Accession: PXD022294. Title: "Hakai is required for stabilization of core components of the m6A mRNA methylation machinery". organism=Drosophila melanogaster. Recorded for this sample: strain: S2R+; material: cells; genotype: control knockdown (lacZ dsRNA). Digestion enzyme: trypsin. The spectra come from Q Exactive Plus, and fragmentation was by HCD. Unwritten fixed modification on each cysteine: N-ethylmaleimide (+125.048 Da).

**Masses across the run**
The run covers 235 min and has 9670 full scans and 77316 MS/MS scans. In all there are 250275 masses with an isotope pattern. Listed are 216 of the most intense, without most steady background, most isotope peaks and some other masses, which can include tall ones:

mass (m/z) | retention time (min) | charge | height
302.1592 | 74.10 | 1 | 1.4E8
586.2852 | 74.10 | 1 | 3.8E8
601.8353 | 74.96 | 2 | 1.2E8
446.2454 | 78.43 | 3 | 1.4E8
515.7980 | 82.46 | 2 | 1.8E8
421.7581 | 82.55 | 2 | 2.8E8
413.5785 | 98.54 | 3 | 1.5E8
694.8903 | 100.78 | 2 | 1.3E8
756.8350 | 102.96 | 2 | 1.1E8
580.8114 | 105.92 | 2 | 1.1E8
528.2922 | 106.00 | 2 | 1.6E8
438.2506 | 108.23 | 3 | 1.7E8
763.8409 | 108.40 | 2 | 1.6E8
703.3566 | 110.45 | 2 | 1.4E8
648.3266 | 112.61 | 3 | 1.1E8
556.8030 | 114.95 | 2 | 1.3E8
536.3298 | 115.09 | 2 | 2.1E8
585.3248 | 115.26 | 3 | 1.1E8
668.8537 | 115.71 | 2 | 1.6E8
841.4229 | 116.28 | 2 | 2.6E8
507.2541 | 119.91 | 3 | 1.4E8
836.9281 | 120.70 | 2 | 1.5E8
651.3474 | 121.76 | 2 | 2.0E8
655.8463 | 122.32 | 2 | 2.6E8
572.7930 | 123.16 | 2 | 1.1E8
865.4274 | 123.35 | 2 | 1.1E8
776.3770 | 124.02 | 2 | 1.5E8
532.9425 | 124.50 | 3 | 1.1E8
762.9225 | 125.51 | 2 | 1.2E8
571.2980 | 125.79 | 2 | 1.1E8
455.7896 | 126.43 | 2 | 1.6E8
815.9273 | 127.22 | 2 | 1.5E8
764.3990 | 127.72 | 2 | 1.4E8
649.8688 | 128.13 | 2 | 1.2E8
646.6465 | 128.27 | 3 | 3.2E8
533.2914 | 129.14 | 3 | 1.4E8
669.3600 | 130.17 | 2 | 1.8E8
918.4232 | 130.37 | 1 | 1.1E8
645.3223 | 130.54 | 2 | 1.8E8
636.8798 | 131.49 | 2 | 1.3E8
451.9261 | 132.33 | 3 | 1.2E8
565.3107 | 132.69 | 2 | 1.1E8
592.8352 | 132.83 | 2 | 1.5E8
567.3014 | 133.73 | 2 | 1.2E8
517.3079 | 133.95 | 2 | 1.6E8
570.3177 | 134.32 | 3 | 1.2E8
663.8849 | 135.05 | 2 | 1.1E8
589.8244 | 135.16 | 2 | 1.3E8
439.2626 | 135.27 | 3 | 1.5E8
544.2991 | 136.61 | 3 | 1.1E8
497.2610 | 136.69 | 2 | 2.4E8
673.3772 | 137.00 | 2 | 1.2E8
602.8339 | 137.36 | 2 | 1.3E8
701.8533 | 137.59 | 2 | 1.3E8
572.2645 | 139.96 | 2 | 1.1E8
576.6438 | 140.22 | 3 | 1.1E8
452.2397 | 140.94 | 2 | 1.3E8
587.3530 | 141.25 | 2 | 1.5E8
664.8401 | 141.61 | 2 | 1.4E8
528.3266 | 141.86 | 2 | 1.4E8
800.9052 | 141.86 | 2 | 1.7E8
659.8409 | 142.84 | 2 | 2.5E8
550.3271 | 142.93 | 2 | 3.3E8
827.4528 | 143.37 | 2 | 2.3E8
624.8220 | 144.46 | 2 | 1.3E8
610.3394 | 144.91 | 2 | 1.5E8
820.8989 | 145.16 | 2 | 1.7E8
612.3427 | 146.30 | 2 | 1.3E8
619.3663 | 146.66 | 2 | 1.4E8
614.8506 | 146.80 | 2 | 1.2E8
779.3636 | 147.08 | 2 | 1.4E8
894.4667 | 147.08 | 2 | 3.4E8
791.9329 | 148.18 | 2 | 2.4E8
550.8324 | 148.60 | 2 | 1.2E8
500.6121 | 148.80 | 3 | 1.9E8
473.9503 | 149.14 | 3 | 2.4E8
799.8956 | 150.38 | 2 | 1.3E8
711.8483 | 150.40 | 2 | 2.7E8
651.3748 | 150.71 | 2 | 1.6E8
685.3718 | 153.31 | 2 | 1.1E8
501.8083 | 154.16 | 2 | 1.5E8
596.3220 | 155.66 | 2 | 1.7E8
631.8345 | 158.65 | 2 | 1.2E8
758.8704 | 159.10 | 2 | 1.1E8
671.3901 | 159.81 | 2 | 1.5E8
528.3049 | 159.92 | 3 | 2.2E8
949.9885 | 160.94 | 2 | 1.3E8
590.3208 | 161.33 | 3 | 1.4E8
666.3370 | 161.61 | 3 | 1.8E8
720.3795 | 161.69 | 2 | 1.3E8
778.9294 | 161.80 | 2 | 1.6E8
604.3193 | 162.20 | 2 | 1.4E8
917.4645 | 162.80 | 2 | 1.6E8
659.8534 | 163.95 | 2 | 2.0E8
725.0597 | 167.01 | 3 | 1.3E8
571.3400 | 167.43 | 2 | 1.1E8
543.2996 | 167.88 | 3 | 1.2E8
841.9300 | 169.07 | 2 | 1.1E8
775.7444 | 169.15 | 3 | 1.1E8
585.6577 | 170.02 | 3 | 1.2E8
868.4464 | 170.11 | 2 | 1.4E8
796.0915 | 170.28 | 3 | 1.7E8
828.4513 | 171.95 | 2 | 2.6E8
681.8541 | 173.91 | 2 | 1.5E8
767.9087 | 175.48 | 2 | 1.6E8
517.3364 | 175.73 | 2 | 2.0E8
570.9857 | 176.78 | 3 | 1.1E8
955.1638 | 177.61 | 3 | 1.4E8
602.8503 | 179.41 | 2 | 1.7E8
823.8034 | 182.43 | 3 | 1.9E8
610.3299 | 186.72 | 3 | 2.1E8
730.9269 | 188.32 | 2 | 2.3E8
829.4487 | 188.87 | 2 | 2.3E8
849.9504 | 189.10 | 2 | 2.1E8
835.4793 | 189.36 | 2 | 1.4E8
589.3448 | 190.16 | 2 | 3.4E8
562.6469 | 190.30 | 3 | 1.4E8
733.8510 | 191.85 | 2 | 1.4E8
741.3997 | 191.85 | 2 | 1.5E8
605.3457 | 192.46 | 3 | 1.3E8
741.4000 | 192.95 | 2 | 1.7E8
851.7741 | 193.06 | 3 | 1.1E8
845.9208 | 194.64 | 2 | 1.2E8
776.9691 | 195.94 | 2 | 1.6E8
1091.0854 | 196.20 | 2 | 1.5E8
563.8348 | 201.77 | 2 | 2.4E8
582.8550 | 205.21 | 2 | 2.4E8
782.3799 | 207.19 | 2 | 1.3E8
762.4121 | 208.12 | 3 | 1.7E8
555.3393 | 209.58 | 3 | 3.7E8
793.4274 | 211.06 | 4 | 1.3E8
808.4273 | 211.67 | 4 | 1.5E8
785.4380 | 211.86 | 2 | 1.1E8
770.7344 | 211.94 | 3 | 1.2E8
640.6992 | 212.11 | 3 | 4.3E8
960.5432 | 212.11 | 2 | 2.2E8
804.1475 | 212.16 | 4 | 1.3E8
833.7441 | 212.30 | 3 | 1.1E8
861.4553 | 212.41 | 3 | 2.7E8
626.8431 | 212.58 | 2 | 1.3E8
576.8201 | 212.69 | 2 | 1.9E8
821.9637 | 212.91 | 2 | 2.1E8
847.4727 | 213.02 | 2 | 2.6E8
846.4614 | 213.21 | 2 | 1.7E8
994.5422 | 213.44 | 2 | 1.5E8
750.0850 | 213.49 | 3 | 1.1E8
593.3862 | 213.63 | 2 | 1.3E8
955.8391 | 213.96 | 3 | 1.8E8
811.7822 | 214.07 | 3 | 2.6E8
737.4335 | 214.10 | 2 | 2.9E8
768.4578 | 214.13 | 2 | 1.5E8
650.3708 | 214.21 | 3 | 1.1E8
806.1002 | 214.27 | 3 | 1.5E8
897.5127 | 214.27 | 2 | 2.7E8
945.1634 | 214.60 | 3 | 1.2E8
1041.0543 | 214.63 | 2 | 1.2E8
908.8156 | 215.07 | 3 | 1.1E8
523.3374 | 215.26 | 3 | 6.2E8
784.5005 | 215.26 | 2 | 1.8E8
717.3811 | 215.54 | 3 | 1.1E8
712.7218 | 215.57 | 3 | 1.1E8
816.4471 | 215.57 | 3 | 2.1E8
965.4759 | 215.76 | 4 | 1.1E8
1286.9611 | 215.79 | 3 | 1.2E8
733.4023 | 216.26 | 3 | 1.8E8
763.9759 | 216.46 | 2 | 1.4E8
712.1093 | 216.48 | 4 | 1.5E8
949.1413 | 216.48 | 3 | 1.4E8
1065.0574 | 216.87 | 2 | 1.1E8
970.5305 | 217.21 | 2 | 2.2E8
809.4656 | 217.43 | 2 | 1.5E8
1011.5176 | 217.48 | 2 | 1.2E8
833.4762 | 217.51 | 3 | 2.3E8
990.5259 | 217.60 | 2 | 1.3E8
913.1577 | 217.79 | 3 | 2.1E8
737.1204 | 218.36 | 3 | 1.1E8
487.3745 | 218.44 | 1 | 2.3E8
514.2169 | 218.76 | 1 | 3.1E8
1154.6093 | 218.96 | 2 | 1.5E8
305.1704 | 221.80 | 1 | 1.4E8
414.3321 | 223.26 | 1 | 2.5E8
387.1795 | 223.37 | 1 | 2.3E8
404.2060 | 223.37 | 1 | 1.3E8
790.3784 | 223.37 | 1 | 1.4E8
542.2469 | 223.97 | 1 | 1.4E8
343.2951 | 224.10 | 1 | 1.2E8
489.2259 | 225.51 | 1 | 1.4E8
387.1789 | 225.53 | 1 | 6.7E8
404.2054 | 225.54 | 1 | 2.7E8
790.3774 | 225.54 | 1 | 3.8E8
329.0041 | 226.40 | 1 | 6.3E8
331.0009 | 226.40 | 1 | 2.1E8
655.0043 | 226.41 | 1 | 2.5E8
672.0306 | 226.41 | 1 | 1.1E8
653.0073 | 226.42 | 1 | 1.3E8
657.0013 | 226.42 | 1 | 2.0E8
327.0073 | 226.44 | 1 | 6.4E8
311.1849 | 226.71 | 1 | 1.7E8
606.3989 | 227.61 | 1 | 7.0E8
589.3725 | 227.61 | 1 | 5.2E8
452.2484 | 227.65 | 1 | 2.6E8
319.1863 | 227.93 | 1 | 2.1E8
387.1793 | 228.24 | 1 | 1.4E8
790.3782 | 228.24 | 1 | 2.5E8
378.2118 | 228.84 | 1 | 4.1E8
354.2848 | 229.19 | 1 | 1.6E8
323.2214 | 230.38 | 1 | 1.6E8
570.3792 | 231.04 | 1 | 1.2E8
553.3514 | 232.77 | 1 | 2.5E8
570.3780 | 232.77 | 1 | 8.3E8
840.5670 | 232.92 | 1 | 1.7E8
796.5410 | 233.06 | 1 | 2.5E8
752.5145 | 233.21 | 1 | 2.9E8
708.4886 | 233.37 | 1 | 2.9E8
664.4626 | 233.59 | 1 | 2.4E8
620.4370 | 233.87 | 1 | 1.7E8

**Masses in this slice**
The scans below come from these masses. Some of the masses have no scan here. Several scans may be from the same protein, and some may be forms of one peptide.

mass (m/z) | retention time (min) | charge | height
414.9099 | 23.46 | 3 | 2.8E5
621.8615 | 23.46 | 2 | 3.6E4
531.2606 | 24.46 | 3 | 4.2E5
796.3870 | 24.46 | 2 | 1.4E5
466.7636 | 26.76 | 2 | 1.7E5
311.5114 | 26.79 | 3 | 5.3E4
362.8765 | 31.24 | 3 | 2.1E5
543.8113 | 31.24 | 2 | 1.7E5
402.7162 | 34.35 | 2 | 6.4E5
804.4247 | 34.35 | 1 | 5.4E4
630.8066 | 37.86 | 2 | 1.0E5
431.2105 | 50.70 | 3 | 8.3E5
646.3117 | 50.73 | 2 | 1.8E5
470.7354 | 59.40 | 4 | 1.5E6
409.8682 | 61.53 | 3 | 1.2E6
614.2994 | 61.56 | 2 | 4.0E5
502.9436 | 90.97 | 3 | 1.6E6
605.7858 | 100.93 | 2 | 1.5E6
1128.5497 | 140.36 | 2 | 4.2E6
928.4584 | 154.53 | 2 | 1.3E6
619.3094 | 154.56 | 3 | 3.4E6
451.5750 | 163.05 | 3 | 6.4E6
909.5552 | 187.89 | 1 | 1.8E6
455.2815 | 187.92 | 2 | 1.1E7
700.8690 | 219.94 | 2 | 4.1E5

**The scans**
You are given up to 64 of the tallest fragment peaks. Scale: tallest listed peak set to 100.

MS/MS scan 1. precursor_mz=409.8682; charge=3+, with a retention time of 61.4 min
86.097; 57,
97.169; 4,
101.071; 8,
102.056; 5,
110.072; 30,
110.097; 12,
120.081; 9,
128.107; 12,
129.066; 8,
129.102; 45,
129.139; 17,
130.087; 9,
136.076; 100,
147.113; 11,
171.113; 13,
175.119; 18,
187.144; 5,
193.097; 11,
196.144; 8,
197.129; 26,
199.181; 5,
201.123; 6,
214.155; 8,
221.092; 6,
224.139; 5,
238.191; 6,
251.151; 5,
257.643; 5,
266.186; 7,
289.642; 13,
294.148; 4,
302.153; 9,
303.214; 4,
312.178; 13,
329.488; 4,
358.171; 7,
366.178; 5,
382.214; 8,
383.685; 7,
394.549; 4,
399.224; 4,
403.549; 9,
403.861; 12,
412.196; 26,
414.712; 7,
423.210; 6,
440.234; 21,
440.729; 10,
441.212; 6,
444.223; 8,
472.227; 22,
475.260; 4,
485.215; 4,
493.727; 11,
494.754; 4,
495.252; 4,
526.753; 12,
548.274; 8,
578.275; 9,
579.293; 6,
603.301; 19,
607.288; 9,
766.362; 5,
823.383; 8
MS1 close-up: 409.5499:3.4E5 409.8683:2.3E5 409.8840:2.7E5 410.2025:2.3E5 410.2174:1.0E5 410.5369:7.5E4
Identified fragments:
175.119	y1 +R
312.178	y2 +H
440.234	y3 +Q
603.301	y4 +Y
302.153	y4²⁺
766.362	y5 +Y
383.685	y5²⁺
823.383	y6 +G
412.196	y6²⁺
493.727	y7²⁺ +Y
329.488	y7³⁺
423.210	y3-NH3
485.215	y7-NH3²⁺
224.139	b2-H2O
444.223	b4-H2O
607.288	b5-H2O
101.071	a1
214.155	a2
403.861	precursor-H2O³⁺
193.097	int. YG-CO
221.092	int. YG
86.097	L/I immonium
110.072	H immonium
136.076	Y immonium
Top candidate: QIYGYYQHR
Match confidence: 99%
Protein: GH12359p (Dmel\CG16953, Q9VDK9)

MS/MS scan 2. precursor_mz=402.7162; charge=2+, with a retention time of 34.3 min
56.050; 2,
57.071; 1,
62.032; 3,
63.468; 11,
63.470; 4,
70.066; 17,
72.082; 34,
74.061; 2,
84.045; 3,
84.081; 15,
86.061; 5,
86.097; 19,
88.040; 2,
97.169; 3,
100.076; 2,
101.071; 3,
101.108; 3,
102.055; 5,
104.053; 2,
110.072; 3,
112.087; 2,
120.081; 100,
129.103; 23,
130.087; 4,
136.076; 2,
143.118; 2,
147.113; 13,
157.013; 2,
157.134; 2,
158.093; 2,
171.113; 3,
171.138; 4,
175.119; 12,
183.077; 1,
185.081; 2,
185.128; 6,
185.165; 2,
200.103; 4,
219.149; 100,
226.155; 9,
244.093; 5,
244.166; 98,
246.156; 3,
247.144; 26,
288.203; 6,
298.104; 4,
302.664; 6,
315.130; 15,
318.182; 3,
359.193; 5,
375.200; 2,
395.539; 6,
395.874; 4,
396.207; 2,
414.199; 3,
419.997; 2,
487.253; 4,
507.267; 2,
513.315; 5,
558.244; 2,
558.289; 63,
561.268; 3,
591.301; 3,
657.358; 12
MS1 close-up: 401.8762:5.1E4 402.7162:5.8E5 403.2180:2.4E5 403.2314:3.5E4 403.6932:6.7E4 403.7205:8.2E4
Identified fragments:
147.113	y1 +K
244.166	y2 +P
359.193	y3 +D
487.253	y4 +Q
558.289	y5 +A
657.358	y6 +V
247.144	b2 +FV
318.182	b3 +A
561.268	b5 +QD
129.103	y1-H2O
130.087	y1-NH3
226.155	y2-H2O
219.149	a2
143.118	int. VA-CO
171.113	int. VA
200.103	int. AQ
244.093	int. QD
315.130	int. AQD
414.199	int. VAQD
70.066	P immonium
72.082	V immonium
84.045	Q-NH3 immonium
84.081	K-NH3 immonium
88.040	D immonium
101.071	Q immonium
101.108	K immonium
120.081	F immonium
Top candidate: FVAQDPK
Match confidence: 99%
Protein: GH12359p (Dmel\CG16953, Q9VDK9)

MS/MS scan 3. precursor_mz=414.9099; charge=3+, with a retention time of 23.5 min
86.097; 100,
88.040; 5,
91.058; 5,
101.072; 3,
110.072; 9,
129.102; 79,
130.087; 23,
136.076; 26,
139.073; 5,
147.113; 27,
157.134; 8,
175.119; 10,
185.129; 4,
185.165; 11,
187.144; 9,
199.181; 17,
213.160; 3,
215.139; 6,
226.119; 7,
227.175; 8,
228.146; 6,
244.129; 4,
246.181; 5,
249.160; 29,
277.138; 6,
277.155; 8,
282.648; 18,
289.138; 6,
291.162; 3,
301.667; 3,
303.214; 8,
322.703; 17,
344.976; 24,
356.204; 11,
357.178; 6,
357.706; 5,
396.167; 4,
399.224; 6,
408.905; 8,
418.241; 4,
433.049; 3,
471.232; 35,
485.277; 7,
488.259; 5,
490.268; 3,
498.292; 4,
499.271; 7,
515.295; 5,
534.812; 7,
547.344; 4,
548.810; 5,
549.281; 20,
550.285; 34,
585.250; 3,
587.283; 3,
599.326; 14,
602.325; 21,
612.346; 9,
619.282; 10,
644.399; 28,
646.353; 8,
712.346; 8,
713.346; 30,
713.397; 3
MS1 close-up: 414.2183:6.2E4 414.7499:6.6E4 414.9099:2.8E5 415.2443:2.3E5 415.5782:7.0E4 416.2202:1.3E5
Identified fragments:
147.113	y1 +K
246.181	y2 +V
547.344	y5 +STL
644.399	y6 +P
322.703	y6²⁺
228.146	b2 +RA
356.204	b3 +Q
471.232	b4 +D
599.326	b5 +K
499.271	b9²⁺
548.810	b10²⁺ +V
129.102	y1-H2O
130.087	y1-NH3
534.812	y10-H2O²⁺
291.162	b5-H2O²⁺
490.268	b9-H2O²⁺
408.905	precursor-H2O³⁺
399.224	int. PSTL
498.292	int. PSTLV
86.097	L/I immonium
88.040	D immonium
101.072	Q immonium
Top candidate: RAQDKPSTLVK
Match confidence: 99%
Protein: LD18904p (schlank, Q9W423)

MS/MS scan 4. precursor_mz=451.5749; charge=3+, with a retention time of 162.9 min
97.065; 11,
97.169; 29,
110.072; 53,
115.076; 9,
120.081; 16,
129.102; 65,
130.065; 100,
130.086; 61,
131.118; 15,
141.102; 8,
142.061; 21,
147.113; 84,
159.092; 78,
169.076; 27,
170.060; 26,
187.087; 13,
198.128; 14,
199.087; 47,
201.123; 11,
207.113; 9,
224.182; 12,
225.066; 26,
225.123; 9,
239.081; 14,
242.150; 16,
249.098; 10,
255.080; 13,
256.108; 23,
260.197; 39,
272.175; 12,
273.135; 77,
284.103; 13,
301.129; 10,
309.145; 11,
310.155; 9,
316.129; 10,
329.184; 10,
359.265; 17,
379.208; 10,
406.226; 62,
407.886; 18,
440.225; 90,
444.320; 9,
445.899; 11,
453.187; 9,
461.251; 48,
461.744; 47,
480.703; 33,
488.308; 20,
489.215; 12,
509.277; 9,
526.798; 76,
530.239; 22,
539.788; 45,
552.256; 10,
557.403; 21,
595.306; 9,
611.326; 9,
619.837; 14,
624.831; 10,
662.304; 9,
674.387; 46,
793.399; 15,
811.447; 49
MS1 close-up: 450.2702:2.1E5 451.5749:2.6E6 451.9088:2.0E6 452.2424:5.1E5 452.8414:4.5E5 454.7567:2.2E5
Identified fragments:
147.113	y1 +K
260.197	y2 +L
359.265	y3 +V
488.308	y4 +E
674.387	y5 +W
811.447	y6 +H
406.226	y6²⁺
526.798	y8²⁺ +LQ
619.837	y9²⁺ +W
301.129	b2 +NW
129.102	y1-H2O
130.086	y1-NH3
329.184	y5-NH3²⁺
461.251	y7-H2O²⁺
461.744	y7-NH3²⁺
611.326	y9-NH3²⁺
284.103	b2-NH3
662.304	b5-NH3
489.215	b7-NH3²⁺
273.135	a2
445.899	precursor-NH3³⁺
242.150	int. LQ
316.129	int. WE
379.208	int. LQH
453.187	int. HWE
552.256	int. HWEV
110.072	H immonium
159.092	W immonium
Top candidate: NWLQHWEVLK
Match confidence: 99%
Protein: GH12359p (Dmel\CG16953, Q9VDK9)

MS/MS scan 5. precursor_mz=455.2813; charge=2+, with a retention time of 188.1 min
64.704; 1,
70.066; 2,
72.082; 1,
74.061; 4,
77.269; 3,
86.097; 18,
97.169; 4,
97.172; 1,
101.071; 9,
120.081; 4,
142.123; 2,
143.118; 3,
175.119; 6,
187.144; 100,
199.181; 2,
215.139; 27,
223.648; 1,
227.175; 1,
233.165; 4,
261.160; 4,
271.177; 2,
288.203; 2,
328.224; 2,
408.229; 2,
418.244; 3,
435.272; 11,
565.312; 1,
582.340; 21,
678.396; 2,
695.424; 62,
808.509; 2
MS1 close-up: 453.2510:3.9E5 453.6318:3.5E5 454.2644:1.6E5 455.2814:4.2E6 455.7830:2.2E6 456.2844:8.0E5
Identified fragments:
175.119	y1 +R
288.203	y2 +I
435.272	y3 +F
582.340	y4 +F
695.424	y5 +L
808.509	y6 +I
215.139	b2 +TI
328.224	b3 +L
271.177	y2-NH3
418.244	y3-NH3
565.312	y4-NH3
678.396	y5-NH3
74.061	a1
187.144	a2
199.181	int. IL-CO
227.175	int. IL
233.165	int. LF-CO
261.160	int. LF
408.229	int. LFF
86.097	L/I immonium
120.081	F immonium
Top candidate: TILFFIR
Match confidence: 99%
Protein: GH12359p (Dmel\CG16953, Q9VDK9)

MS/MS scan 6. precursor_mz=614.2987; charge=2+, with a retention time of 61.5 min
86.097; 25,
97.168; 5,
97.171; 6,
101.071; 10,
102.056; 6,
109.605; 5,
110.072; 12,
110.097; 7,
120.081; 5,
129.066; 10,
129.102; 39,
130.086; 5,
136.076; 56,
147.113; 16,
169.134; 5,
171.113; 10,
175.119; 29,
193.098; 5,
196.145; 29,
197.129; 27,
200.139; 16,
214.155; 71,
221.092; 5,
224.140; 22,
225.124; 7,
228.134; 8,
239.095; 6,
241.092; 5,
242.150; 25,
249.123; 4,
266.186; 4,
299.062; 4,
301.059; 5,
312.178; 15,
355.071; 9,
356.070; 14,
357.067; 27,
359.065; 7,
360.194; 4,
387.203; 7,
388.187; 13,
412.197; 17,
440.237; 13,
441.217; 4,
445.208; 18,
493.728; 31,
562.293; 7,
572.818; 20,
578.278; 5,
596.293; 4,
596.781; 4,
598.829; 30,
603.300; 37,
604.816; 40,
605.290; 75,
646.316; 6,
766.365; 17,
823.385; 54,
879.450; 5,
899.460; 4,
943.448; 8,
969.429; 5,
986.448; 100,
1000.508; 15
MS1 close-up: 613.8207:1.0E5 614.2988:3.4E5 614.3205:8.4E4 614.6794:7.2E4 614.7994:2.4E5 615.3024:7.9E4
The same neutral mass as scan 1, at another charge and at about the same time. Shared peaks include scan 1's y1, y2, y3, y4, y5, y6, y6²⁺ and y7²⁺.
Identified fragments:
175.119	y1 +R
312.178	y2 +H
440.237	y3 +Q
603.300	y4 +Y
766.365	y5 +Y
823.385	y6 +G
412.197	y6²⁺
986.448	y7 +Y
493.728	y7²⁺
242.150	b2 +QI
969.429	y7-NH3
224.140	b2-H2O
225.124	b2-NH3
387.203	b3-H2O
388.187	b3-NH3
445.208	b4-NH3
101.071	a1
214.155	a2
605.290	precursor-H2O²⁺
193.098	int. YG-CO
221.092	int. YG
86.097	L/I immonium
110.072	H immonium
136.076	Y immonium
Top candidate: QIYGYYQHR
Match confidence: 99%
Protein: GH12359p (Dmel\CG16953, Q9VDK9)

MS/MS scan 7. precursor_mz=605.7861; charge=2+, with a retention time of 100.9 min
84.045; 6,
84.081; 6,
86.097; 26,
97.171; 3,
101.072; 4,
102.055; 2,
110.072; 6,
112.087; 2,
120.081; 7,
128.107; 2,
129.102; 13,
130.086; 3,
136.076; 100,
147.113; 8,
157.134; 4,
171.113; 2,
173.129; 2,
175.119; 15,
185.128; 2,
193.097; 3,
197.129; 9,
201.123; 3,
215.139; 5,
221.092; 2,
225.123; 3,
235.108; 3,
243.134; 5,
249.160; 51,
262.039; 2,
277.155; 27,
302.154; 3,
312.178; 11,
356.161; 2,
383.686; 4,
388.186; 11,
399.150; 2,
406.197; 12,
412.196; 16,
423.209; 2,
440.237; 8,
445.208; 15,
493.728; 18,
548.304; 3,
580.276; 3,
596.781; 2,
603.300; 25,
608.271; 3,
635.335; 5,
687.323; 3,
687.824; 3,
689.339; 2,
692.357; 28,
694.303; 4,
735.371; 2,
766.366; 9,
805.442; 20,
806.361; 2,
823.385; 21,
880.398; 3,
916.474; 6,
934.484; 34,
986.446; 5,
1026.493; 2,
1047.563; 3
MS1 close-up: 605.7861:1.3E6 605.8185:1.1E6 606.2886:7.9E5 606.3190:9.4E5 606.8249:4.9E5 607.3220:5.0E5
Compared with scan 1, this peptide measures about 17.03 Da lighter. The peaks in common include that scan's y3, y4, y4²⁺, y5, y5²⁺, y6, y6²⁺ and y7²⁺.
Identified fragments:
175.119	y1 +R
312.178	y2 +H
440.237	y3 +Q
603.300	y4 +Y
302.154	y4²⁺
766.366	y5 +Y
383.686	y5²⁺
823.385	y6 +G
412.196	y6²⁺
986.446	y7 +Y
493.728	y7²⁺
225.123	b2 +(-17.03)-QI
388.186	b3 +Y
445.208	b4 +G
608.271	b5 +Y
423.209	y3-NH3
806.361	y6-NH3
84.045	a1
197.129	a2
580.276	a5
596.781	precursor-H2O²⁺
193.097	int. YG-CO
221.092	int. YG
86.097	L/I immonium
101.072	Q immonium
110.072	H immonium
112.087	R-NH3 immonium
136.076	Y immonium
Top candidate: (-17.03)-QIYGYYQHR
Match confidence: 99%
Protein: GH12359p (Dmel\CG16953, Q9VDK9)
Probable co-eluting peptide: YLEIGSSNSLK, charge 2, m/z 605.82; its peaks: y1 147.113, b2 277.155, b3 406.197, y5 548.304, y6 635.335, y7 692.357, y8 805.442, y9 934.484, y10 1047.563

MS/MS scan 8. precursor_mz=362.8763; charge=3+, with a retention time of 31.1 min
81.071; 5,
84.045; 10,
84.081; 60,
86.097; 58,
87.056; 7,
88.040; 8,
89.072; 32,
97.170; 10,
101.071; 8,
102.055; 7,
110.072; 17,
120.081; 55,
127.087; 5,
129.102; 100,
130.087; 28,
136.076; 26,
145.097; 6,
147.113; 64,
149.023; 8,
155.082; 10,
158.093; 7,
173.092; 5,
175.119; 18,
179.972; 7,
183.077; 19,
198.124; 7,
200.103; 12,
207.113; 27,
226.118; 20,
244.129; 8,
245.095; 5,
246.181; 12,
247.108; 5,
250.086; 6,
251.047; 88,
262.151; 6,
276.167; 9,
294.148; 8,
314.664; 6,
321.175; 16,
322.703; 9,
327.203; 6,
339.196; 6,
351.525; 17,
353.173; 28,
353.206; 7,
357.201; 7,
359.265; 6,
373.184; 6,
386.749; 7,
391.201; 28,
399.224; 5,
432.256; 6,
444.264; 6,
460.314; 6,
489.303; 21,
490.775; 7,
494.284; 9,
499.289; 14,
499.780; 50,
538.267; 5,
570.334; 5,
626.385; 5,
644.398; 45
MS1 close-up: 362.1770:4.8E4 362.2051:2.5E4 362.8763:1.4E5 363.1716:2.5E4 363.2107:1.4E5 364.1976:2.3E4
Compared with scan 3, the neutral mass is about 156.10 Da lighter. Shared peaks include that scan's y1, y2, y6 and y6²⁺. Shifted by that mass: scan 3's b3 to 200.103 (b2 here).
Identified fragments:
147.113	y1 +K
246.181	y2 +V
359.265	y3 +L
460.314	y4 +T
644.398	y6 +PS
322.703	y6²⁺
386.749	y7²⁺ +K
444.264	y8²⁺ +D
339.196	y9³⁺ +Q
200.103	b2 +AQ
129.102	y1-H2O
130.087	y1-NH3
626.385	y6-H2O
499.289	y9-H2O²⁺
499.780	y9-NH3²⁺
183.077	b2-NH3
357.201	precursor-NH3³⁺
399.224	int. PSTL
84.045	Q-NH3 immonium
84.081	K-NH3 immonium
86.097	L/I immonium
88.040	D immonium
101.071	Q immonium
Top candidate: AQDKPSTLVK
Match confidence: 99%
Protein: LD18904p (schlank, Q9W423)

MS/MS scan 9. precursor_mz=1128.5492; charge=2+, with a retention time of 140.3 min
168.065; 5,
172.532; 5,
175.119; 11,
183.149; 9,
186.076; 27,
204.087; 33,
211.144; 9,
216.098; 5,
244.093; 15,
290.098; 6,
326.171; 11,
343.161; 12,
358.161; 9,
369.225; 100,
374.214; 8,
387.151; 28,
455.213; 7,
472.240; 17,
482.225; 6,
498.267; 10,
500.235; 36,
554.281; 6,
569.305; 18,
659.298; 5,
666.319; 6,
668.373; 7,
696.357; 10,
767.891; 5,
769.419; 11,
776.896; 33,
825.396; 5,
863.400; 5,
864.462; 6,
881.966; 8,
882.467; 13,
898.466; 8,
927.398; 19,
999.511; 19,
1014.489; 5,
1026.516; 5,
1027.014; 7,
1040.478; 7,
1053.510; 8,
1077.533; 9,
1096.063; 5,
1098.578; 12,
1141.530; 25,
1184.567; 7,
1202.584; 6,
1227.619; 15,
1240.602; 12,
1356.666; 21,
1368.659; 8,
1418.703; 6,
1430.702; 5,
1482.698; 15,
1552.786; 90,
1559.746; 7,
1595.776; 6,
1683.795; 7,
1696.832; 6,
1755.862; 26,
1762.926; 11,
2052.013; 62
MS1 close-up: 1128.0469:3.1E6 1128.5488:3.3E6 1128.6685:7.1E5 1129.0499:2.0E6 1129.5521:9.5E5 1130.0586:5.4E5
Identified fragments:
175.119	y1 +R
374.214	y3 +AQ
666.319	y5 +YE
927.398	y7 +NM(+15.99)
1040.478	y8 +I
1141.530	y9 +T
1240.602	y10 +V
1368.659	y11 +Q
1482.698	y12 +N
1595.776	y13 +L
1696.832	y14 +T
244.093	b2 +NE
343.161	b3 +V
659.298	b6 +SQT
1014.489	b9 +LNQ
863.400	y7-CH4SO
1077.533	y9-CH4SO
1418.703	y12-CH4SO
216.098	a2
Top candidate: NEVSQTLNQVTINM(+15.99)YEAQR as its M+2 isotope
Match confidence: 99%
Protein: GH12359p (Dmel\CG16953, Q9VDK9)

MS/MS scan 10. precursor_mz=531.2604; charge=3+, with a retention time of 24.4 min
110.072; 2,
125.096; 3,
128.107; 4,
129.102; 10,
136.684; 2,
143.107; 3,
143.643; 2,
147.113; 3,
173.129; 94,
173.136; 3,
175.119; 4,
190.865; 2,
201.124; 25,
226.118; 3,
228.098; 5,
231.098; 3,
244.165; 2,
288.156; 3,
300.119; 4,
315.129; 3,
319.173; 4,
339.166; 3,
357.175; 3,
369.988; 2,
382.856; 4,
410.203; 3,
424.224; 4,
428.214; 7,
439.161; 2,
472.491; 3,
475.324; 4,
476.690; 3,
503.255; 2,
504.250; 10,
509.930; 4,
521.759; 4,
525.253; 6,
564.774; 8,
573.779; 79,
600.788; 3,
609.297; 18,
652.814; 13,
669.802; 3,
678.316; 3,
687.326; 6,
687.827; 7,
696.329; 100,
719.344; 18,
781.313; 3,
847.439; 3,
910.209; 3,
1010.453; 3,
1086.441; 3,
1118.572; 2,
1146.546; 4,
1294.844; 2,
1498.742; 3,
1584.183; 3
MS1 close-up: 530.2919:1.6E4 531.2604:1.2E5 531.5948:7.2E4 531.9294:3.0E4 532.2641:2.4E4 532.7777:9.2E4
Identified fragments:
175.119	y1 +R
319.173	y3 +GS
504.250	y6 +GGA
719.344	y9 +GSA
847.439	y10 +K
424.224	y10²⁺
525.253	y12²⁺ +SD
1146.546	y13 +P
573.779	y13²⁺
609.297	y14²⁺ +A
652.814	y15²⁺ +S
696.329	y16²⁺ +S
201.124	b2 +SI
288.156	b3 +S
564.774	y13-H2O²⁺
600.788	y14-NH3²⁺
687.326	y16-H2O²⁺
357.175	b4-H2O
428.214	b5-H2O
173.129	a2
300.119	int. PSD
687.827	y16-H2O²⁺ isotope
Top candidate: SISSAPSDKGSAGGAGSR
Match confidence: 99%
Protein: LD18904p (schlank, Q9W423)

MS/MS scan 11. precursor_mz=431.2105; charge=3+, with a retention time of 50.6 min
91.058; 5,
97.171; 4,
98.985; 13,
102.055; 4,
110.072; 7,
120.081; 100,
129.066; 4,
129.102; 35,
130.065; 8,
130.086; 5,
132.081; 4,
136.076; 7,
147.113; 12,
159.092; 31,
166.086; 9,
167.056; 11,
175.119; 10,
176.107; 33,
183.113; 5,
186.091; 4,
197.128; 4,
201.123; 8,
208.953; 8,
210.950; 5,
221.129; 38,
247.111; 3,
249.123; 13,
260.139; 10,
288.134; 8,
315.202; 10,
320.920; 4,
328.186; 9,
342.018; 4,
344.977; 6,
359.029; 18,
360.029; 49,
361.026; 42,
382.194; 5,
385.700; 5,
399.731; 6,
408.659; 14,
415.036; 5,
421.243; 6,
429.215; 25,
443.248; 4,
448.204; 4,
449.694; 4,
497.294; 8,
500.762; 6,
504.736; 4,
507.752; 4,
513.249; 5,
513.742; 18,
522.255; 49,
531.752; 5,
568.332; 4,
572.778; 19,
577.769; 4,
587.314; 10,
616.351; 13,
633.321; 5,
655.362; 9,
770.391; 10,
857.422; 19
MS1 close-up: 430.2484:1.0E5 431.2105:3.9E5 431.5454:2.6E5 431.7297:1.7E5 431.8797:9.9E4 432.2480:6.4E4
Identified fragments:
147.113	y1 +K
497.294	y4 +GHR
568.332	y5 +A
655.362	y6 +S
328.186	y6²⁺
770.391	y7 +D
385.700	y7²⁺
857.422	y8 +S
429.215	y8²⁺
522.255	y9²⁺ +W
572.778	y10²⁺ +T
249.123	b2 +FT
129.102	y1-H2O
130.086	y1-NH3
513.249	y9-H2O²⁺
513.742	y9-NH3²⁺
221.129	a2
129.066	int. AG
260.139	int. TW-CO
288.134	int. TW
110.072	H immonium
120.081	F immonium
159.092	W immonium
Top candidate: FTWSDSAGHRK
Match confidence: 99%
Protein: GH12359p (Dmel\CG16953, Q9VDK9)

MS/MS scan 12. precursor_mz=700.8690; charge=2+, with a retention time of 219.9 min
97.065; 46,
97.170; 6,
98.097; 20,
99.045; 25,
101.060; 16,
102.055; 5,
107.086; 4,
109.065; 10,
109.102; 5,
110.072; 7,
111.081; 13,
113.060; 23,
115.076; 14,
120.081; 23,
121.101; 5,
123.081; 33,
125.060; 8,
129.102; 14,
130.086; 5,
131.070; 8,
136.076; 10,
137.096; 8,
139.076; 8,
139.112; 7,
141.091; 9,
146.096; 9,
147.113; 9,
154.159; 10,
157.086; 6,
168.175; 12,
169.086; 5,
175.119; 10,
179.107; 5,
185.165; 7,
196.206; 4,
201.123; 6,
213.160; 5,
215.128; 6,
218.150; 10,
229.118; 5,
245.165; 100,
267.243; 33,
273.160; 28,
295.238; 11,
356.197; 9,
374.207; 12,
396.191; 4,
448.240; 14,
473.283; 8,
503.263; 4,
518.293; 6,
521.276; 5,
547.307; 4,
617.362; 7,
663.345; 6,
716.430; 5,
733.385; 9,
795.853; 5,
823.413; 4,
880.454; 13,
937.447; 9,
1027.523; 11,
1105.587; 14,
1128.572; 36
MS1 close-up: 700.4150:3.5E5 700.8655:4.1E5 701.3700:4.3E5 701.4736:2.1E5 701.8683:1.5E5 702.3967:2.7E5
Identified fragments:
147.113	y1 +K
218.150	y2 +A
448.240	y4 +TE
547.307	y5 +V
733.385	y6 +W
880.454	y7 +F
1027.523	y8 +F
1128.572	y9 +T
273.160	b2 +(+26.02)-FV
374.207	b3 +T
521.276	b4 +F
129.102	y1-H2O
130.086	y1-NH3
201.123	y2-NH3
356.197	b3-H2O
503.263	b4-H2O
146.096	a1
245.165	a2
396.191	int. TFF
102.055	E immonium
120.081	F immonium
Top candidate: (+26.02)-FVTFFWVTEAK
Match confidence: 80%
Protein: GH12359p (Dmel\CG16953, Q9VDK9), if the peptide is right

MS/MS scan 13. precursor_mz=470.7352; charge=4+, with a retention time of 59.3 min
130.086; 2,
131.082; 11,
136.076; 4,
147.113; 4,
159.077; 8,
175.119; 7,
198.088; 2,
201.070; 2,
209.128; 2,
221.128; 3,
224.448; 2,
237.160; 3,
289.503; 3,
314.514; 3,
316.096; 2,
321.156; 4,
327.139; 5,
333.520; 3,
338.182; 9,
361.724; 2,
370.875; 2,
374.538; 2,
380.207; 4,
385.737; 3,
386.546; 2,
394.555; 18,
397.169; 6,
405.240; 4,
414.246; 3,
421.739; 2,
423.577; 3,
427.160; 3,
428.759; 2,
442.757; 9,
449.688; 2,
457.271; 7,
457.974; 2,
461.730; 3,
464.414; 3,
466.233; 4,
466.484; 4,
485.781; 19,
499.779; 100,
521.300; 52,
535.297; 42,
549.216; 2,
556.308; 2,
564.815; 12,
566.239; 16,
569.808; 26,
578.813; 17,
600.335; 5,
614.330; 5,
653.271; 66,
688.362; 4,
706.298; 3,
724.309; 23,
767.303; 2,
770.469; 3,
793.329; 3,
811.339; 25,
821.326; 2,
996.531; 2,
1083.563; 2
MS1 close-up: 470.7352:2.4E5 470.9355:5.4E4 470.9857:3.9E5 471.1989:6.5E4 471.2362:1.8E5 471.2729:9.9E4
Identified fragments: -
Top candidate: unidentified

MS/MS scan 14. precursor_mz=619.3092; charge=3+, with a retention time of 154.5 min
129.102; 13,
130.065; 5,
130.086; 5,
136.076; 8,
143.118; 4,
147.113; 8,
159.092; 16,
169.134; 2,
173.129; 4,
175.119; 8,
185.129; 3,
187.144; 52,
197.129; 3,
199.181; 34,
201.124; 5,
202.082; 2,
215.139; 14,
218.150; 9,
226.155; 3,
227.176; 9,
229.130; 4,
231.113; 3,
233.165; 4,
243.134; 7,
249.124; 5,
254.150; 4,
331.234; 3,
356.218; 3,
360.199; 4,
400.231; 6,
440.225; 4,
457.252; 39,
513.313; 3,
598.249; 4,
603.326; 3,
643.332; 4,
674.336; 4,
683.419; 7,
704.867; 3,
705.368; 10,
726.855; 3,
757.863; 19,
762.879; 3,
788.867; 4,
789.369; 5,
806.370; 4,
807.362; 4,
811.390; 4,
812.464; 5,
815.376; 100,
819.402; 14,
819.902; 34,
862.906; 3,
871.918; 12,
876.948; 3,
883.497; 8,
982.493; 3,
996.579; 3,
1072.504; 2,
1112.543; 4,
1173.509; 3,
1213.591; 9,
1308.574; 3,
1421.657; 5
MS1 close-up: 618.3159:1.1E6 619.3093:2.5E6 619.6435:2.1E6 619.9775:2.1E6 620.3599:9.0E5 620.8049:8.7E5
Identified fragments:
175.119	y1 +R
360.199	y3 +GQ
457.252	y4 +P
229.130	y4²⁺
643.332	y5 +W
757.863	y12²⁺
815.376	y13²⁺ +D
871.918	y14²⁺ +I
227.176	b2 +LI
1112.543	b9
1213.591	b10 +T
440.225	y4-NH3
806.370	y13-H2O²⁺
862.906	y14-H2O²⁺
199.181	a2
173.129	int. SI-CO
201.124	int. SI
159.092	W immonium
Top candidate: LIDSIRDACTWPGQR
Match confidence: 99%
Protein: GH12359p (Dmel\CG16953, Q9VDK9)

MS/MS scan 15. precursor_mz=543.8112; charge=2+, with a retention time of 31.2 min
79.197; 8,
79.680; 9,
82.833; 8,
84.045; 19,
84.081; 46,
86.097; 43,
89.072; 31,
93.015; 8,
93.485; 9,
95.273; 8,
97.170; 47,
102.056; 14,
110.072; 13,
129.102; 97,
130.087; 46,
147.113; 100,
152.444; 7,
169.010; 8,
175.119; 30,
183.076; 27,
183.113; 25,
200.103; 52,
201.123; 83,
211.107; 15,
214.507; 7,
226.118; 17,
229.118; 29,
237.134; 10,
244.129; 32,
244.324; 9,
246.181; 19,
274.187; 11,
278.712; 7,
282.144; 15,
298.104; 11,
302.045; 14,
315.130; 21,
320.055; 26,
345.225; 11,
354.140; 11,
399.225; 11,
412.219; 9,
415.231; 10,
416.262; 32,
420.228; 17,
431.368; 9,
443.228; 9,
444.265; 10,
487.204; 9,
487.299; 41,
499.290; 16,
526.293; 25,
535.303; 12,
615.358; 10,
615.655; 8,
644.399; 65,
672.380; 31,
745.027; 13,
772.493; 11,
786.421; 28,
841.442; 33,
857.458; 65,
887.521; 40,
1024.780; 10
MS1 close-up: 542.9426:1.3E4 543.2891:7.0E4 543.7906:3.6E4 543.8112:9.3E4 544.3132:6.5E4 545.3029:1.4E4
The same neutral mass as scan 8, in a different charge state and at about the same time. The peaks in common include that scan's b2, y1, y2, y6 and y8²⁺.
Identified fragments:
147.113	y1 +K
246.181	y2 +V
644.399	y6
772.493	y7 +K
887.521	y8 +D
444.265	y8²⁺
200.103	b2 +AQ
315.130	b3 +D
443.228	b4 +K
841.442	b8
129.102	y1-H2O
130.087	y1-NH3
499.290	y9-H2O²⁺
183.076	b2-NH3
298.104	b3-NH3
412.219	b8-H2O²⁺
415.231	a4
535.303	precursor-NH3²⁺
399.225	int. PSTL
84.045	Q-NH3 immonium
84.081	K-NH3 immonium
86.097	L/I immonium
Top candidate: AQDKPSTLVK
Match confidence: 99%
Protein: LD18904p (schlank, Q9W423)
Probable co-eluting peptide: EVANGQAAAVR, charge 2, m/z 543.29; its peaks: y1 175.119, b2 229.118, y2 274.187, y3 345.225, y4 416.262, y5 487.299, y6 615.358, y7 672.380, y8 786.421, y9 857.458

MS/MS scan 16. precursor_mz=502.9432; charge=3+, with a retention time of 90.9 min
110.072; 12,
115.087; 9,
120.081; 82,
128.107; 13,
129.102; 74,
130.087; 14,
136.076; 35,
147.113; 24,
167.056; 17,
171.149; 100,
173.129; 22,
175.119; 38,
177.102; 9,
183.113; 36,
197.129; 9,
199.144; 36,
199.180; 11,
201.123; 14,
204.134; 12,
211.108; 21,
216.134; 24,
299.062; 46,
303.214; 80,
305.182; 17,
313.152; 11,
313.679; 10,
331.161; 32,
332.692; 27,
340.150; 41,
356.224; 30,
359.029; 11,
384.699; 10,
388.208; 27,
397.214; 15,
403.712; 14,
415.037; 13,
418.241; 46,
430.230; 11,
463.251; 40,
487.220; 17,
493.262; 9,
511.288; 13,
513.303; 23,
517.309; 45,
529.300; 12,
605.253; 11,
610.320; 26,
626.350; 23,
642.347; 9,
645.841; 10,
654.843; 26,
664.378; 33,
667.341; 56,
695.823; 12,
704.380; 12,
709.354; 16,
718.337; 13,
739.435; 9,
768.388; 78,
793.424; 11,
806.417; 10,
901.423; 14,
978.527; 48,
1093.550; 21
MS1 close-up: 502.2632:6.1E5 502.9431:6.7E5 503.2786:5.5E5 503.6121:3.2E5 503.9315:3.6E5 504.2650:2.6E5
Identified fragments:
147.113	y1 +K
204.134	y2 +G
305.182	y3 +T
463.251	y5 +GT
610.320	y6 +F
667.341	y7 +G
768.388	y8 +T
384.699	y8²⁺
978.527	y10 +PI
1093.550	y11 +D
654.843	y13²⁺ +SK
704.380	y14²⁺ +V
199.144	b2 +VV
529.300	b5 +SKD
626.350	b6 +P
313.679	b6²⁺
739.435	b7 +I
129.102	y1-H2O
130.087	y1-NH3
645.841	y13-H2O²⁺
511.288	b5-H2O
171.149	a2
216.134	int. SK
313.152	int. SKD-H2O
331.161	int. SKD
430.230	int. VSKD
120.081	F immonium
Top candidate: VVSKDPITGFGTTGK
Match confidence: 99%
Protein: GH12359p (Dmel\CG16953, Q9VDK9)

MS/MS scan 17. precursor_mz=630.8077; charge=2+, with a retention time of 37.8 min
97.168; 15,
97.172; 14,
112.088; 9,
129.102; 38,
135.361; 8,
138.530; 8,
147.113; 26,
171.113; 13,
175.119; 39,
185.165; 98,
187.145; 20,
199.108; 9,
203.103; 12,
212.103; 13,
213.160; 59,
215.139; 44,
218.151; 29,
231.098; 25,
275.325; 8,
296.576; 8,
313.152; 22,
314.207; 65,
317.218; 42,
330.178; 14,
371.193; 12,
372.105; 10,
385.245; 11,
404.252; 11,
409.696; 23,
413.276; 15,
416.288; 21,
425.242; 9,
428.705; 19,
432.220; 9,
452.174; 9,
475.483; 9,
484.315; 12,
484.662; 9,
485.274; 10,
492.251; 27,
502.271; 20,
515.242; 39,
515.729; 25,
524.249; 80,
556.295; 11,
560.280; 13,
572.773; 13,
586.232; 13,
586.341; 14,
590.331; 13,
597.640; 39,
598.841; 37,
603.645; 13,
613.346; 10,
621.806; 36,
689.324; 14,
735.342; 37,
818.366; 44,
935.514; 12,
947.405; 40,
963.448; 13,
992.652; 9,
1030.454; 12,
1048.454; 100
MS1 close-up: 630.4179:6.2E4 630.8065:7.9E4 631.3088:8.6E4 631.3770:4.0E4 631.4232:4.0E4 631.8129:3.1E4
Identified fragments:
175.119	y1 +R
432.220	y3 +QE
560.280	y4 +Q
689.324	y5 +E
818.366	y6 +E
947.405	y7 +E
1048.454	y8 +T
213.160	b2 +VL
314.207	b3 +T
515.729	y8-H2O²⁺
425.242	b4-H2O
185.165	a2
621.806	precursor-H2O²⁺
112.088	R-NH3 immonium
Top candidate: VLTEEEQQER
Match confidence: 99%
Protein: RING-type E3 ubiquitin transferase (CYC4, Q7K231)

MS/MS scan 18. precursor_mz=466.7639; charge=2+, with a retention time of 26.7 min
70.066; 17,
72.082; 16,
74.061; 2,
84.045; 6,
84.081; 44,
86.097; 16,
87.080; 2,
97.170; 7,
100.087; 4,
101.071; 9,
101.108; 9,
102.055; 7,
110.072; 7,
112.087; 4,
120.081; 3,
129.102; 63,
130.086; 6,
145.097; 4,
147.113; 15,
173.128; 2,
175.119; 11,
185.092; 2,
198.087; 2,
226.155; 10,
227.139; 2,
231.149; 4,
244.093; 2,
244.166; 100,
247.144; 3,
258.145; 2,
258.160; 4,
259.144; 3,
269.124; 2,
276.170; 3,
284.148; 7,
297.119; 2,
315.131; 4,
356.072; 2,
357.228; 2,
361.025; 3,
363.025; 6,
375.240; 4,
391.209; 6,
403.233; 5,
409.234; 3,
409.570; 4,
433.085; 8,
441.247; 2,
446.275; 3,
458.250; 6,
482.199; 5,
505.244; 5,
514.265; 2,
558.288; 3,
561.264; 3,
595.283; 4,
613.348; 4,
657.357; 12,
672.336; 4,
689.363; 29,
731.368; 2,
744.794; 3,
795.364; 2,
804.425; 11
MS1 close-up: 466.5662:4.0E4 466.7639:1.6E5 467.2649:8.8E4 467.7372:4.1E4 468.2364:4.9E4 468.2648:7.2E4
Against scan 2, the neutral mass is about 128.10 Da heavier. Recurring here: scan 2's y1, y2, y5 and y6. Shifted by that mass: scan 2's b2 to 375.240 (b3 here), b3 to 446.275 (b4 here), b5 to 689.363 (b6 here).
Identified fragments:
147.113	y1 +K
244.166	y2 +P
558.288	y5 +AQD
657.357	y6 +V
804.425	y7 +F
276.170	b2 +KF
375.240	b3 +V
446.275	b4 +A
689.363	b6 +QD
129.102	y1-H2O
130.086	y1-NH3
226.155	y2-H2O
227.139	y2-NH3
258.160	b2-H2O
259.144	b2-NH3
357.228	b3-H2O
672.336	b6-NH3
101.108	a1
458.250	precursor-NH3²⁺
244.093	int. QD
247.144	int. FV
315.131	int. AQD
70.066	P immonium
72.082	V immonium
84.045	Q-NH3 immonium
84.081	K-NH3 immonium
101.071	Q immonium
120.081	F immonium
Top candidate: KFVAQDPK
Match confidence: 99%
Protein: GH12359p (Dmel\CG16953, Q9VDK9)
Probable co-eluting peptide: DTHQIAEAQQQK, charge 3, m/z 466.23; its peaks: y3 403.233, b4 482.199, b5 595.283, y6 731.368, b7 795.364

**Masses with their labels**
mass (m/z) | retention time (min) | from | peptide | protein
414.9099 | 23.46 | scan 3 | RAQDKPSTLVK | schlank
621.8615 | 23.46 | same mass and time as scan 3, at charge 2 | RAQDKPSTLVK | schlank
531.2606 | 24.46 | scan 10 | SISSAPSDKGSAGGAGSR | schlank
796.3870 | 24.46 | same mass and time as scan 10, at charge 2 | SISSAPSDKGSAGGAGSR | schlank
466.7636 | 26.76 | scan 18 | KFVAQDPK | GH12359p (Q9VDK9)
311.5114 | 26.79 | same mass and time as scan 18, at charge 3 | KFVAQDPK | GH12359p (Q9VDK9)
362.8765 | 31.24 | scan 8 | AQDKPSTLVK | schlank
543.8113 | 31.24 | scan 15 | AQDKPSTLVK | schlank
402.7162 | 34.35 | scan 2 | FVAQDPK | GH12359p (Q9VDK9)
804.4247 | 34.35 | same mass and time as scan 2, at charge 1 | FVAQDPK | GH12359p (Q9VDK9)
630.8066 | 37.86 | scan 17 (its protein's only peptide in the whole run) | VLTEEEQQER | CYC4 (rests on one peptide)
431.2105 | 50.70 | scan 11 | FTWSDSAGHRK | GH12359p (Q9VDK9)
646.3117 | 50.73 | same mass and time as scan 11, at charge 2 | FTWSDSAGHRK | GH12359p (Q9VDK9)
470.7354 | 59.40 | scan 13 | no label | -
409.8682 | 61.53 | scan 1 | QIYGYYQHR | GH12359p (Q9VDK9)
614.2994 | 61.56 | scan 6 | QIYGYYQHR | GH12359p (Q9VDK9)
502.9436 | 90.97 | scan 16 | VVSKDPITGFGTTGK | GH12359p (Q9VDK9)
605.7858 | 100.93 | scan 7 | (-17.03)-QIYGYYQHR | GH12359p (Q9VDK9)
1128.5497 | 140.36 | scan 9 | NEVSQTLNQVTINM(+15.99)YEAQR as its M+2 isotope | GH12359p (Q9VDK9)
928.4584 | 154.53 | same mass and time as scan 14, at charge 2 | LIDSIRDACTWPGQR | GH12359p (Q9VDK9)
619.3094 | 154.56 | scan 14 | LIDSIRDACTWPGQR | GH12359p (Q9VDK9)
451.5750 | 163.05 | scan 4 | NWLQHWEVLK | GH12359p (Q9VDK9)
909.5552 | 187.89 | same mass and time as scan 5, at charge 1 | TILFFIR | GH12359p (Q9VDK9)
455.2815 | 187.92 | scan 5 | TILFFIR | GH12359p (Q9VDK9)
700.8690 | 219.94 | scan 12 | (+26.02)-FVTFFWVTEAK (uncertain) | GH12359p (Q9VDK9), if the peptide is right

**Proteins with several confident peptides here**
- Scans 1, 2, 4, 5, 6, 7, 9, 11, 14, 16 and 18: 9 peptides of GH12359p (Dmel\CG16953, Q9VDK9). These scans cover residues 64-74, 342-383, 435-460 and 521-535 of its 573 residues. Scan 12 may belong here too.
- Scans 3, 8, 10 and 15: 3 peptides of LD18904p (schlank, Q9W423). These scans cover residues 125-135 and 370-387 of its 400 residues.